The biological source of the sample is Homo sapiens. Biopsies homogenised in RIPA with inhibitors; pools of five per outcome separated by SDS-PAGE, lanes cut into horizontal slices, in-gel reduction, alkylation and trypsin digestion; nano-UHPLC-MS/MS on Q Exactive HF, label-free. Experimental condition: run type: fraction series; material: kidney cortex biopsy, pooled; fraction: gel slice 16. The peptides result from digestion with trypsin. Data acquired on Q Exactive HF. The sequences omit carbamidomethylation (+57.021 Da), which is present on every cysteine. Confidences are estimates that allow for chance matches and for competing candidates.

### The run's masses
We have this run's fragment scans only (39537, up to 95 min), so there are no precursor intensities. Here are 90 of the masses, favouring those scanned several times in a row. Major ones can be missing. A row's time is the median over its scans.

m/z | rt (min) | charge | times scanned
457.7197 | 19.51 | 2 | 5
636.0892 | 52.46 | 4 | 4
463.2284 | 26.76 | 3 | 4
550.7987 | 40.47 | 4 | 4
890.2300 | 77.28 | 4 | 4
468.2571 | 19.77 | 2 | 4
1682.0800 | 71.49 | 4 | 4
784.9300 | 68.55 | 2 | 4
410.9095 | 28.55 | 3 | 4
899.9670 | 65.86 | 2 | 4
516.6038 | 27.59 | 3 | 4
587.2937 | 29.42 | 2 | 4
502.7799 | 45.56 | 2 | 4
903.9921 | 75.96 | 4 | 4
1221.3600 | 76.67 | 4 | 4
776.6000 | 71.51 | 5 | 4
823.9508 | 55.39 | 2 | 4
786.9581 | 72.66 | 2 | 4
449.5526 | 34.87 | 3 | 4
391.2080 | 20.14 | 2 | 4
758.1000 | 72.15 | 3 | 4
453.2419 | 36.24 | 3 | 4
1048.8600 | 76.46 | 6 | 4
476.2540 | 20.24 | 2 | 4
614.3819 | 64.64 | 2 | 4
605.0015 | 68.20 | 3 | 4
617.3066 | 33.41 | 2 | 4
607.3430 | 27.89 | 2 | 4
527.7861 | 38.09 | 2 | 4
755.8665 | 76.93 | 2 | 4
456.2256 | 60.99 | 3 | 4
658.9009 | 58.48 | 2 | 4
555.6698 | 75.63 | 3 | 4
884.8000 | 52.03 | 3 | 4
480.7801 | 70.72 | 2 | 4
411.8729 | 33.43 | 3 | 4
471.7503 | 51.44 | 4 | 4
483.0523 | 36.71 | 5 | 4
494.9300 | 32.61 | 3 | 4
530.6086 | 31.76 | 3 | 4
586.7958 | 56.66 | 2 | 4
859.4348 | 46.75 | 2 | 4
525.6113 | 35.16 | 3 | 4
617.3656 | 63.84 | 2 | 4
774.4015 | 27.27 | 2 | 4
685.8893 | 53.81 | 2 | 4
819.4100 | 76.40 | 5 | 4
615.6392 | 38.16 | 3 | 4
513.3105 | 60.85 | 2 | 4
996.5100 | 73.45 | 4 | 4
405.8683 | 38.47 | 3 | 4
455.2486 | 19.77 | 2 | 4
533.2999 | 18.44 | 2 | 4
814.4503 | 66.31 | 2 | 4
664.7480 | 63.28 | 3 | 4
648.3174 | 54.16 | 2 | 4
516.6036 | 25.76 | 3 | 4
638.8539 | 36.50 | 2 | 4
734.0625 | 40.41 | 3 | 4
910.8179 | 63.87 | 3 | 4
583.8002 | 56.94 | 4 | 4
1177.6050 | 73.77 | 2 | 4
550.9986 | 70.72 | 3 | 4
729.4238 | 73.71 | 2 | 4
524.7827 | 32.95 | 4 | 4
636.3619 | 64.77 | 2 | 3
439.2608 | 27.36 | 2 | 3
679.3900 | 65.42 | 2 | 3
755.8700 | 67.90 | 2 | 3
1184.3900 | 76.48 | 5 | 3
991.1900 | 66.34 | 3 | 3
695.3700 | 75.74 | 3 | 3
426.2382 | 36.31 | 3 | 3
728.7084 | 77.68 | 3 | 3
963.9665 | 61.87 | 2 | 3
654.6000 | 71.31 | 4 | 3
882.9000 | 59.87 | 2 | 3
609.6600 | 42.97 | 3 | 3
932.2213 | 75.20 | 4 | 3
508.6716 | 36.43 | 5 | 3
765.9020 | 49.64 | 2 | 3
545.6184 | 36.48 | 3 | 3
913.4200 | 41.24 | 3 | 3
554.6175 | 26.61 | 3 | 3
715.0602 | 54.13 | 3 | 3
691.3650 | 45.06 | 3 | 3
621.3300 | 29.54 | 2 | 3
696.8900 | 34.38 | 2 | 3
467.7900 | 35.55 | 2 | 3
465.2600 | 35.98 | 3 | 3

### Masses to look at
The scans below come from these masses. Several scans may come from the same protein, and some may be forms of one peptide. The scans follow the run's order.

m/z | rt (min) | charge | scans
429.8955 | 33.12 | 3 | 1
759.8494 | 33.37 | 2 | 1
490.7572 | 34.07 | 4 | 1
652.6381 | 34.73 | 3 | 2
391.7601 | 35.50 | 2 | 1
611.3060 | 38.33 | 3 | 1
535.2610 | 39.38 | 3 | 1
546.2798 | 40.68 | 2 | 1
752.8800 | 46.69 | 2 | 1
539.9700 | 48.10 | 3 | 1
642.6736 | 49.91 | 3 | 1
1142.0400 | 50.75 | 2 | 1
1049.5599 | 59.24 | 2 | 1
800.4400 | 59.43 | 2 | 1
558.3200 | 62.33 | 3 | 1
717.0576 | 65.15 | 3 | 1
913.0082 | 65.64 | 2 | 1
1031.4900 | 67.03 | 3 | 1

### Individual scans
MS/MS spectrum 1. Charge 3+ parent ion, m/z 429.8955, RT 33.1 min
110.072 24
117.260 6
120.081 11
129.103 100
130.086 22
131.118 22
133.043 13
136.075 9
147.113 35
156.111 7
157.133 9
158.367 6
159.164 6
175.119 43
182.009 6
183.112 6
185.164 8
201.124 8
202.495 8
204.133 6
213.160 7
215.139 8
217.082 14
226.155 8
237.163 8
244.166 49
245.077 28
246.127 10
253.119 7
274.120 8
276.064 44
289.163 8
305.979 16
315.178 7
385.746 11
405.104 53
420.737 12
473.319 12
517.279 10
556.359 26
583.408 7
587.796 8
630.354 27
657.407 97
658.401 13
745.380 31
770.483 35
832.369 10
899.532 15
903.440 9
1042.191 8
Peak identities: {"147.113": "y(1)", "244.166": "y(2)", "556.359": "y(5)", "657.407": "y(6)", "770.483": "y(7)", "385.746": "y(7)(2+)", "899.532": "y(8)", "587.796": "y(10)(2+)", "274.120": "b(2)", "129.103": "y(1)-18", "130.086": "y(1)-17", "226.155": "y(2)-18", "246.127": "a(2)", "315.178": "TGR internal", "133.043": "Imm-C(cam)"}
Best candidate: ICDEITGRVPK (99%)

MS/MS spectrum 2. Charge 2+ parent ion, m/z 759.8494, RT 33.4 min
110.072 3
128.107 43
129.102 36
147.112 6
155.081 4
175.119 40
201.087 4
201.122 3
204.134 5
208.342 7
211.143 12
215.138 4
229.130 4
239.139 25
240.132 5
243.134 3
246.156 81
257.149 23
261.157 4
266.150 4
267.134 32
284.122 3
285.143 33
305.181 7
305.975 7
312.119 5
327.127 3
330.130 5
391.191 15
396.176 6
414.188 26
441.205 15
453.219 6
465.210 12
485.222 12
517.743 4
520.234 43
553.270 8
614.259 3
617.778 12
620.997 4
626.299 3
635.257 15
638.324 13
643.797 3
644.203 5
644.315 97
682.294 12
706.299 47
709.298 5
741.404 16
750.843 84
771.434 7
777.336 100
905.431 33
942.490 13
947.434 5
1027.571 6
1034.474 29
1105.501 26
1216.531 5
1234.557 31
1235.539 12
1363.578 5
Peak identities: {"175.119": "y(1)", "391.191": "y(3)", "520.234": "y(4)", "635.257": "y(5)", "706.299": "y(6)", "777.336": "y(7)", "905.431": "y(8)", "453.219": "y(8)(2+)", "1034.474": "y(9)", "517.743": "y(9)(2+)", "1105.501": "y(10)", "553.270": "y(10)(2+)", "1234.557": "y(11)", "617.778": "y(11)(2+)", "1363.578": "y(12)", "682.294": "y(12)(2+)", "285.143": "b(2)", "414.188": "b(3)", "485.222": "b(4)", "614.259": "b(5)", "1216.531": "y(11)-18", "267.134": "b(2)-18", "396.176": "b(3)-18", "128.107": "a(1)", "257.149": "a(2)", "750.843": "parent-18(2+)", "201.087": "EA internal", "312.119": "EEA-18 internal", "330.130": "EEA internal"}
Best candidate: [+42.0106]-LEEAEKAADESER (80%) or something else (20%)

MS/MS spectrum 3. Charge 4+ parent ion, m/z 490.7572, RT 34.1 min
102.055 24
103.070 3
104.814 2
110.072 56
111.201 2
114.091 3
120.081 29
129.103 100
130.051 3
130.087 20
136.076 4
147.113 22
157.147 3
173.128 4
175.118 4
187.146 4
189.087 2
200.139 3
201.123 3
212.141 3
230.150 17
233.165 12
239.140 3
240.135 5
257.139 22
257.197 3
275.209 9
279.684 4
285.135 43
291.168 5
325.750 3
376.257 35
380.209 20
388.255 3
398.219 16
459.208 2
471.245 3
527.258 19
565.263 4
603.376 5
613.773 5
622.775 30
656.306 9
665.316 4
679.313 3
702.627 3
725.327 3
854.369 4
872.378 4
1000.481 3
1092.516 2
Peak identities: {"147.113": "y(1)", "275.209": "y(2)", "376.257": "y(3)", "603.376": "y(5)", "285.135": "b(2)", "398.219": "b(3)", "527.258": "b(4)", "656.306": "b(5)", "872.378": "b(7)", "1000.481": "b(8)", "565.263": "b(9)(2+)", "622.775": "b(10)(2+)", "679.313": "b(11)(2+)", "129.103": "y(1)-18", "130.087": "y(1)-17", "257.197": "y(2)-18", "380.209": "b(3)-18", "725.327": "b(6)-18", "854.369": "b(7)-18", "613.773": "b(10)-18(2+)", "257.139": "a(2)", "212.141": "TK-18 internal", "230.150": "TK internal", "459.208": "LEES internal", "102.055": "Imm-E", "110.072": "Imm-H", "120.081": "Imm-F"}
Best candidate: HFLEESEKEDLNITKK (99%)

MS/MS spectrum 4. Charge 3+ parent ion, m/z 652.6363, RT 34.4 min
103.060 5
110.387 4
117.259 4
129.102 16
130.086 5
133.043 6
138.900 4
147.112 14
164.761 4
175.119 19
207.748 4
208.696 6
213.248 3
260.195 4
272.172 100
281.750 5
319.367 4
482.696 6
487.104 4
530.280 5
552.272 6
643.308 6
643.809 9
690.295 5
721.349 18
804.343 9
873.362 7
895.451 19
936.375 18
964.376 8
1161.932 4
Peak identities: {"175.119": "y(1)", "272.172": "y(2)", "895.451": "y(8)", "530.280": "b(4)", "690.295": "b(5)", "804.343": "b(6)", "964.376": "b(7)", "482.696": "b(7)(2+)", "133.043": "Imm-C(cam)"}
Best candidate: IREMCNCPPLSNPDPR (90%)

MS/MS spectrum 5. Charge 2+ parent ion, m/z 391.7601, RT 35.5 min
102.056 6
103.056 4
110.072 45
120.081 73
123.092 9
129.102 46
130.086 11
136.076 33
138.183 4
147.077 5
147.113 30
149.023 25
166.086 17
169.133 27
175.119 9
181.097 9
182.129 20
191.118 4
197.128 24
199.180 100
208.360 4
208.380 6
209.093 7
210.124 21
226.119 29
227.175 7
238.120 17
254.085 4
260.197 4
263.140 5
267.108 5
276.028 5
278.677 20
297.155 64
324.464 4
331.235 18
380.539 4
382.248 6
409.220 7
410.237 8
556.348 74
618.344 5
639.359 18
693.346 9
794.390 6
Peak identities: {"147.113": "y(1)", "260.197": "y(2)", "331.235": "y(3)", "556.348": "y(5)", "278.677": "y(5)(2+)", "227.175": "b(2)", "129.102": "y(1)-18", "130.086": "y(1)-17", "199.180": "a(2)", "297.155": "PQA internal"}
Best candidate: LIPQALK (60%) or something else (40%)

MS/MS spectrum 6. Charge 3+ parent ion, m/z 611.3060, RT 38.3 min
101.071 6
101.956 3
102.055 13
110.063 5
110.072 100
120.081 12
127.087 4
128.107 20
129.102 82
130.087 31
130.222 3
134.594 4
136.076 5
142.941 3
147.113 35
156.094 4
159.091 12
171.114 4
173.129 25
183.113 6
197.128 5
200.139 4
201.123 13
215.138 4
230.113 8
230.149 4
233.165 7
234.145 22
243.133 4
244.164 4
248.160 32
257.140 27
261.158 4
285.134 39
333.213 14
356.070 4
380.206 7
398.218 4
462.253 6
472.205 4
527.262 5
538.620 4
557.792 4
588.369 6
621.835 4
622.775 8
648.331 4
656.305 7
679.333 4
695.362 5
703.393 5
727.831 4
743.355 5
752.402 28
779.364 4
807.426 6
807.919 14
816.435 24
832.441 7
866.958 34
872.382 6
Relative to scan 3, the neutral mass is about 128.10 Da lighter. Recurring here: that scan's b(2), b(3), b(4), b(5), b(7), b(10)(2+) and y(1). Moved by the same mass: that scan's y(3) to 248.160 (y(2) here).
Peak identities: {"147.113": "y(1)", "248.160": "y(2)", "588.369": "y(5)", "703.393": "y(6)", "832.441": "y(7)", "285.134": "b(2)", "398.218": "b(3)", "527.262": "b(4)", "656.305": "b(5)", "872.382": "b(7)", "622.775": "b(10)(2+)", "129.102": "y(1)-18", "130.087": "y(1)-17", "230.149": "y(2)-18", "380.206": "b(3)-18", "727.831": "b(12)-17(2+)", "257.140": "a(2)", "197.128": "IT-18 internal", "215.138": "IT internal", "233.165": "FL-28 internal", "243.133": "LE internal", "261.158": "FL internal", "472.205": "EDLN internal", "102.055": "Imm-E", "110.072": "Imm-H", "120.081": "Imm-F"}
Best candidate: HFLEESEKEDLNITK (99%)

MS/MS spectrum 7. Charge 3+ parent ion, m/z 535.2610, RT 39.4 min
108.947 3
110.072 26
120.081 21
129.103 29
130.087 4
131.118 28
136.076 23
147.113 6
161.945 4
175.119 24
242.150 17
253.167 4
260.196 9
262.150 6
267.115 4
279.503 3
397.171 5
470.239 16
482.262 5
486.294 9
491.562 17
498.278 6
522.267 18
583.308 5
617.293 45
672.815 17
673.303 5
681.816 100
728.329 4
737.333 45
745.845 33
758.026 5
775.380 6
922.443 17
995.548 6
Peak identities: {"175.119": "y(1)", "262.150": "y(2)", "522.267": "y(4)", "470.239": "y(7)(2+)", "617.293": "y(9)(2+)", "681.816": "y(10)(2+)", "745.845": "y(11)(2+)", "242.150": "b(2)", "775.380": "y(6)-17", "922.443": "y(7)-17", "672.815": "y(10)-18(2+)", "673.303": "y(10)-17(2+)", "737.333": "y(11)-17(2+)", "120.081": "Imm-F", "136.076": "Imm-Y"}
Best candidate: LQEYMFNRPYSR (99%)

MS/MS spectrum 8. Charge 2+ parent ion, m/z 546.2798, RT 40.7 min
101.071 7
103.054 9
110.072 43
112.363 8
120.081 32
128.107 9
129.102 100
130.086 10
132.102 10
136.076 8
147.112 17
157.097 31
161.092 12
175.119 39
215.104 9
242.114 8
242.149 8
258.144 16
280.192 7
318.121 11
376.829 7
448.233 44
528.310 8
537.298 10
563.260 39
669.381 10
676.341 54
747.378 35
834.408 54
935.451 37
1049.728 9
Peak identities: {"175.119": "y(1)", "448.233": "y(3)", "563.260": "y(4)", "676.341": "y(5)", "747.378": "y(6)", "834.408": "y(7)", "935.451": "y(8)", "157.097": "b(2)", "258.144": "b(3)", "318.121": "y(2)-17", "129.102": "a(2)"}
Best candidate: GVTSAIDLCR (99%)

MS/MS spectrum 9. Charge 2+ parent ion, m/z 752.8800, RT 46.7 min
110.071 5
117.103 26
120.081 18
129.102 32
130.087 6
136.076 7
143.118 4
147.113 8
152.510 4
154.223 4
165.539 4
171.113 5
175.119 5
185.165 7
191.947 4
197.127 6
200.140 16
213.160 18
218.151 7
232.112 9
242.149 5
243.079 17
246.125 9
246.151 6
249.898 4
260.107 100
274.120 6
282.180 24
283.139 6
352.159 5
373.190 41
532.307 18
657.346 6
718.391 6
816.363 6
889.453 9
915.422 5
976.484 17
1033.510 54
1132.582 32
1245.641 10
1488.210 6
Peak identities: {"147.113": "y(1)", "218.151": "y(2)", "532.307": "y(6)", "718.391": "y(7)", "889.453": "y(9)", "976.484": "y(10)", "1033.510": "y(11)", "1132.582": "y(12)", "1245.641": "y(13)", "260.107": "b(2)", "373.190": "b(3)", "129.102": "y(1)-18", "130.087": "y(1)-17", "200.140": "y(2)-18", "232.112": "a(2)", "143.118": "AV-28 internal", "171.113": "AV internal", "185.165": "IV-28 internal", "213.160": "IV internal", "242.149": "AVA internal", "274.120": "CI internal"}
Best candidate: VCIVGSGNWGSAVAK (99%)

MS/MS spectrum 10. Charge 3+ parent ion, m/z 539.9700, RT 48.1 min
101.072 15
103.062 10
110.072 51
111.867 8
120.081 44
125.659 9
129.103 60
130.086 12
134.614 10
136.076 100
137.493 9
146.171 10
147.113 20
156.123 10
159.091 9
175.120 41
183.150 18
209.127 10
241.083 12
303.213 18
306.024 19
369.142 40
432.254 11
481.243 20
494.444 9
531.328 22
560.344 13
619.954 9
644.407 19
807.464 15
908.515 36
Peak identities: {"175.120": "y(1)", "303.213": "y(2)", "432.254": "y(3)", "531.328": "y(4)", "644.407": "y(5)", "807.464": "y(6)", "908.515": "y(7)", "241.083": "b(2)-17", "369.142": "b(3)-17", "481.243": "b(4)-18", "101.072": "a(1)", "136.076": "Imm-Y"}
Best candidate: QEQIPLTYIVEKR selected as M+1 (95%)

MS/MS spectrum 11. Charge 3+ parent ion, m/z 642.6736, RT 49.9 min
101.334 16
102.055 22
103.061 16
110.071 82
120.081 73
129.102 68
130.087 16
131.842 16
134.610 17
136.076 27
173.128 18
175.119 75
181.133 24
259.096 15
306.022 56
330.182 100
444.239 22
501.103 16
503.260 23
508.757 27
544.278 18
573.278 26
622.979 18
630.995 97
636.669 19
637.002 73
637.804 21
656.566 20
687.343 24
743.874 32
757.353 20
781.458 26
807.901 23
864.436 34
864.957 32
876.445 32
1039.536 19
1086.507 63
Peak identities: {"175.119": "y(1)", "503.260": "y(4)", "330.182": "y(5)(2+)", "444.239": "y(7)(2+)", "508.757": "y(8)(2+)", "573.278": "y(9)(2+)", "637.804": "y(10)(2+)", "687.343": "y(11)(2+)", "743.874": "y(12)(2+)", "807.901": "y(13)(2+)", "864.436": "y(14)(2+)", "781.458": "b(6)", "1039.536": "b(8)", "876.445": "b(14)(2+)", "757.353": "y(6)-17", "636.669": "parent-18(3+)", "637.002": "parent-17(3+)", "102.055": "Imm-E"}
Best candidate: [+42.0106]-RIQLVEEELDRAQER (75%) or something else (25%)

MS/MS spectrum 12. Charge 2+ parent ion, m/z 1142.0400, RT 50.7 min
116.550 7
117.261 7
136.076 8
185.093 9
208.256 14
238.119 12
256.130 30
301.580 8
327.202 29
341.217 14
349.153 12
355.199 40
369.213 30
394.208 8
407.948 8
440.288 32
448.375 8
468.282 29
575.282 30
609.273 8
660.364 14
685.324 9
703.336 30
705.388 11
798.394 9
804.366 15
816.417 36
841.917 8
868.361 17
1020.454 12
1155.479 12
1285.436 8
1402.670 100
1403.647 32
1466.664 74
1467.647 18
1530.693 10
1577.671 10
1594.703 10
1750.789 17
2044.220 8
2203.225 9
Peak identities: none made
Best candidate: no confident match

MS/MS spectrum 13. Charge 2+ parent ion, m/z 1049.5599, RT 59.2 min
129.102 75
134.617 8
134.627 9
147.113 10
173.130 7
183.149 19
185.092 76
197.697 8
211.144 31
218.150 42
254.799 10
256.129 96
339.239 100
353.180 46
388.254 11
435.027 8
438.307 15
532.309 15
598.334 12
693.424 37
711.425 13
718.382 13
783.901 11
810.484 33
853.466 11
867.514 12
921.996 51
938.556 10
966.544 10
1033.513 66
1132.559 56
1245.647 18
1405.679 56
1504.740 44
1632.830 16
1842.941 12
Against scan 9, this peptide measures about 593.36 Da heavier. Shared peaks include that scan's y(1), y(2), y(6), y(7), y(11), y(12) and y(13). Moved by the same mass: that scan's b(2) to 853.466 (b(8) here), b(3) to 966.544 (b(9) here).
Peak identities: {"147.113": "y(1)", "218.150": "y(2)", "388.254": "y(4)", "532.309": "y(6)", "718.382": "y(7)", "1033.513": "y(11)", "1132.559": "y(12)", "1245.647": "y(13)", "1405.679": "y(14)", "1504.740": "y(15)", "1632.830": "y(16)", "921.996": "y(18)(2+)", "185.092": "b(2)", "256.129": "b(3)", "353.180": "b(4)", "693.424": "b(7)", "853.466": "b(8)", "966.544": "b(9)", "783.901": "b(15)(2+)", "129.102": "y(1)-18", "183.149": "PL-28 internal", "211.144": "PL internal", "339.239": "PLK internal", "438.307": "PLKV internal", "598.334": "PLKVC internal"}
Best candidate: [+42.0106]-AAAPLKVCIVGSGNWGSAVAK (99%)

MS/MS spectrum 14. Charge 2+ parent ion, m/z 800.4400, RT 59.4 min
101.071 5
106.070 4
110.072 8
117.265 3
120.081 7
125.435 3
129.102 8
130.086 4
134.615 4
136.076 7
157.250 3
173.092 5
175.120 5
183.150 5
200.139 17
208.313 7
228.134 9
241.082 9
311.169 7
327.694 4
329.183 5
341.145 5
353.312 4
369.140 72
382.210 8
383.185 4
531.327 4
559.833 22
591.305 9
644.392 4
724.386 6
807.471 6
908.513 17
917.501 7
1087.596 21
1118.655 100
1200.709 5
Peak identities: {"175.120": "y(1)", "531.327": "y(4)", "807.471": "y(6)", "908.513": "y(7)", "1118.655": "y(9)", "559.833": "y(9)(2+)", "241.082": "b(2)", "369.140": "b(3)", "341.145": "a(3)", "101.071": "Imm-Q", "136.076": "Imm-Y"}
Best candidate: [-17.0265]-QEQIPLTYIVEKR (99%)

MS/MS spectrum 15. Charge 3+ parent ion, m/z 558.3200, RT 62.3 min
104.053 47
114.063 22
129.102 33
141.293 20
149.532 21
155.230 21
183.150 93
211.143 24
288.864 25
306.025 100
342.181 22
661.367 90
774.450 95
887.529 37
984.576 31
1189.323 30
Peak identities: none made
Best candidate: none found

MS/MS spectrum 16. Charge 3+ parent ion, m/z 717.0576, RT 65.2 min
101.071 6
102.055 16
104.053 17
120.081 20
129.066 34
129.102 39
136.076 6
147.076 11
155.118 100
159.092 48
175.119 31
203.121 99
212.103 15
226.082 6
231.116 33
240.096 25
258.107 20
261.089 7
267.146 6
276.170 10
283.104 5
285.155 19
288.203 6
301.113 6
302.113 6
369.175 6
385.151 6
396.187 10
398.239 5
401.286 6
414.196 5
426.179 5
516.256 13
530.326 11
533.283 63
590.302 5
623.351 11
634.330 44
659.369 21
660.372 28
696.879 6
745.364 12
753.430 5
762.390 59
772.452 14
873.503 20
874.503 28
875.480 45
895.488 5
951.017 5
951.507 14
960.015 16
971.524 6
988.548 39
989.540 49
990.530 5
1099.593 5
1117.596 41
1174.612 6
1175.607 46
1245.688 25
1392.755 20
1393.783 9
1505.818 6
Peak identities: {"175.119": "y(1)", "533.283": "y(4)", "267.146": "y(4)(2+)", "634.330": "y(5)", "762.390": "y(6)", "875.480": "y(7)", "988.548": "y(8)", "1117.596": "y(9)", "1245.688": "y(10)", "623.351": "y(10)(2+)", "1392.755": "y(11)", "696.879": "y(11)(2+)", "1505.818": "y(12)", "753.430": "y(12)(2+)", "895.488": "y(15)(2+)", "960.015": "y(16)(2+)", "231.116": "b(2)", "516.256": "y(4)-17", "745.364": "y(6)-17", "971.524": "y(8)-17", "1099.593": "y(9)-18", "951.017": "y(16)-18(2+)", "951.507": "y(16)-17(2+)", "203.121": "a(2)", "212.103": "PN internal", "261.089": "ME internal", "276.170": "FK internal", "283.104": "ENG-18 internal", "285.155": "NGL internal", "301.113": "ENG internal", "398.239": "NGLL internal", "414.196": "ENGL internal", "101.071": "Imm-Q", "102.055": "Imm-E", "104.053": "Imm-M", "120.081": "Imm-F"}
Best candidate: VMENGLLFKELLQTPNFR (99%)

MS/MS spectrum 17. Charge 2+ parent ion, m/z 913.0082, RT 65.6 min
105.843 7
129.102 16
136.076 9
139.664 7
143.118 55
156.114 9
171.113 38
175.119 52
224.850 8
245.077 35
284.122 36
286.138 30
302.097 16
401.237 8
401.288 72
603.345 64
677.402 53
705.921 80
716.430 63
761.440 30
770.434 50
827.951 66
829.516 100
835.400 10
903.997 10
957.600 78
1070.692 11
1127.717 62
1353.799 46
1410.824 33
Peak identities: {"175.119": "y(1)", "401.288": "y(3)", "603.345": "y(5)", "716.430": "y(6)", "829.516": "y(7)", "957.600": "y(8)", "1070.692": "y(9)", "1127.717": "y(10)", "1353.799": "y(12)", "677.402": "y(12)(2+)", "1410.824": "y(13)", "705.921": "y(13)(2+)", "770.434": "y(14)(2+)", "827.951": "y(15)(2+)", "171.113": "b(2)", "286.138": "b(3)", "761.440": "y(14)-18(2+)", "143.118": "a(2)", "903.997": "parent-18(2+)", "245.077": "DE internal", "284.122": "EGP internal", "302.097": "DEG internal"}
Best candidate: GIDEGPEGLKLISDIIR (99%)

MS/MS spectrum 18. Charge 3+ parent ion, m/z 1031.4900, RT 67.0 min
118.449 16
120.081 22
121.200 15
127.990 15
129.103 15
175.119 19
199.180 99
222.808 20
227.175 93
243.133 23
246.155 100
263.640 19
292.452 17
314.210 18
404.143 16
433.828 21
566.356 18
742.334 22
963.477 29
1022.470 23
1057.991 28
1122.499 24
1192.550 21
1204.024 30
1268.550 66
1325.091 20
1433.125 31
Peak identities: {"175.119": "y(1)", "246.155": "y(2)", "963.477": "y(8)", "1022.470": "y(16)(2+)", "1057.991": "y(17)(2+)", "1122.499": "y(18)(2+)", "1204.024": "y(19)(2+)", "1268.550": "y(20)(2+)", "1325.091": "y(21)(2+)", "1433.125": "y(23)(2+)", "227.175": "b(2)", "314.210": "b(3)", "199.180": "a(2)", "243.133": "EL internal", "120.081": "Imm-F"}
Best candidate: LLSELEYEAWMEEFKN[+0.9840]DMLTEKDAR selected as M+1 (90%)

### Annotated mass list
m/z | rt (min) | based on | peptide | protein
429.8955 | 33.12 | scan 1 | ICDEITGRVPK | GPD1L
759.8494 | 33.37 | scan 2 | [+42.0106]-LEEAEKAADESER (uncertain) | TPM1 (or a close relative), if the peptide is right
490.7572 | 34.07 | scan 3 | HFLEESEKEDLNITKK | OMA1
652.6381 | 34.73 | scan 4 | IREMCNCPPLSNPDPR | OMA1
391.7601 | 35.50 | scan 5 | LIPQALK (uncertain) | OMA1, if the peptide is right
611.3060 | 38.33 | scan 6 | HFLEESEKEDLNITK | OMA1
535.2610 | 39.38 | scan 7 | LQEYMFNRPYSR | OMA1
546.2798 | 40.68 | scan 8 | GVTSAIDLCR | PDSS2
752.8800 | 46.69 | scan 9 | VCIVGSGNWGSAVAK | GPD1L
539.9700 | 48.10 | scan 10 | QEQIPLTYIVEKR selected as M+1 | OMA1
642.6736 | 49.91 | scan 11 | [+42.0106]-RIQLVEEELDRAQER (uncertain) | TPM1 (or a close relative), if the peptide is right
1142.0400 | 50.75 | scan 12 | no label | -
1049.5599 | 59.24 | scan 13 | [+42.0106]-AAAPLKVCIVGSGNWGSAVAK | GPD1L
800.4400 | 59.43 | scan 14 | [-17.0265]-QEQIPLTYIVEKR | OMA1
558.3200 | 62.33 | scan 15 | no label | -
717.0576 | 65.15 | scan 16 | VMENGLLFKELLQTPNFR | GPD1L
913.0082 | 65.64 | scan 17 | GIDEGPEGLKLISDIIR | GPD1L
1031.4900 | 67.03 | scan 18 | LLSELEYEAWMEEFKN[+0.9840]DMLTEKDAR selected as M+1 | OMA1

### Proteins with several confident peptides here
- Scans 1, 9, 13, 16 and 17: 5 peptides of Glycerol-3-phosphate dehydrogenase 1-like protein (GPD1L, Q8N335). These scans cover residues 2-22, 103-113, 123-139 and 172-189 of its 351 residues.
- Scans 3, 4, 6, 7, 10, 14 and 18: 6 peptides of Metalloendopeptidase OMA1, mitochondrial (OMA1, Q96E52). These scans cover residues 235-259, 378-389, 459-474, 483-498 and 509-521 of its 524 residues. Scan 5 may belong here too.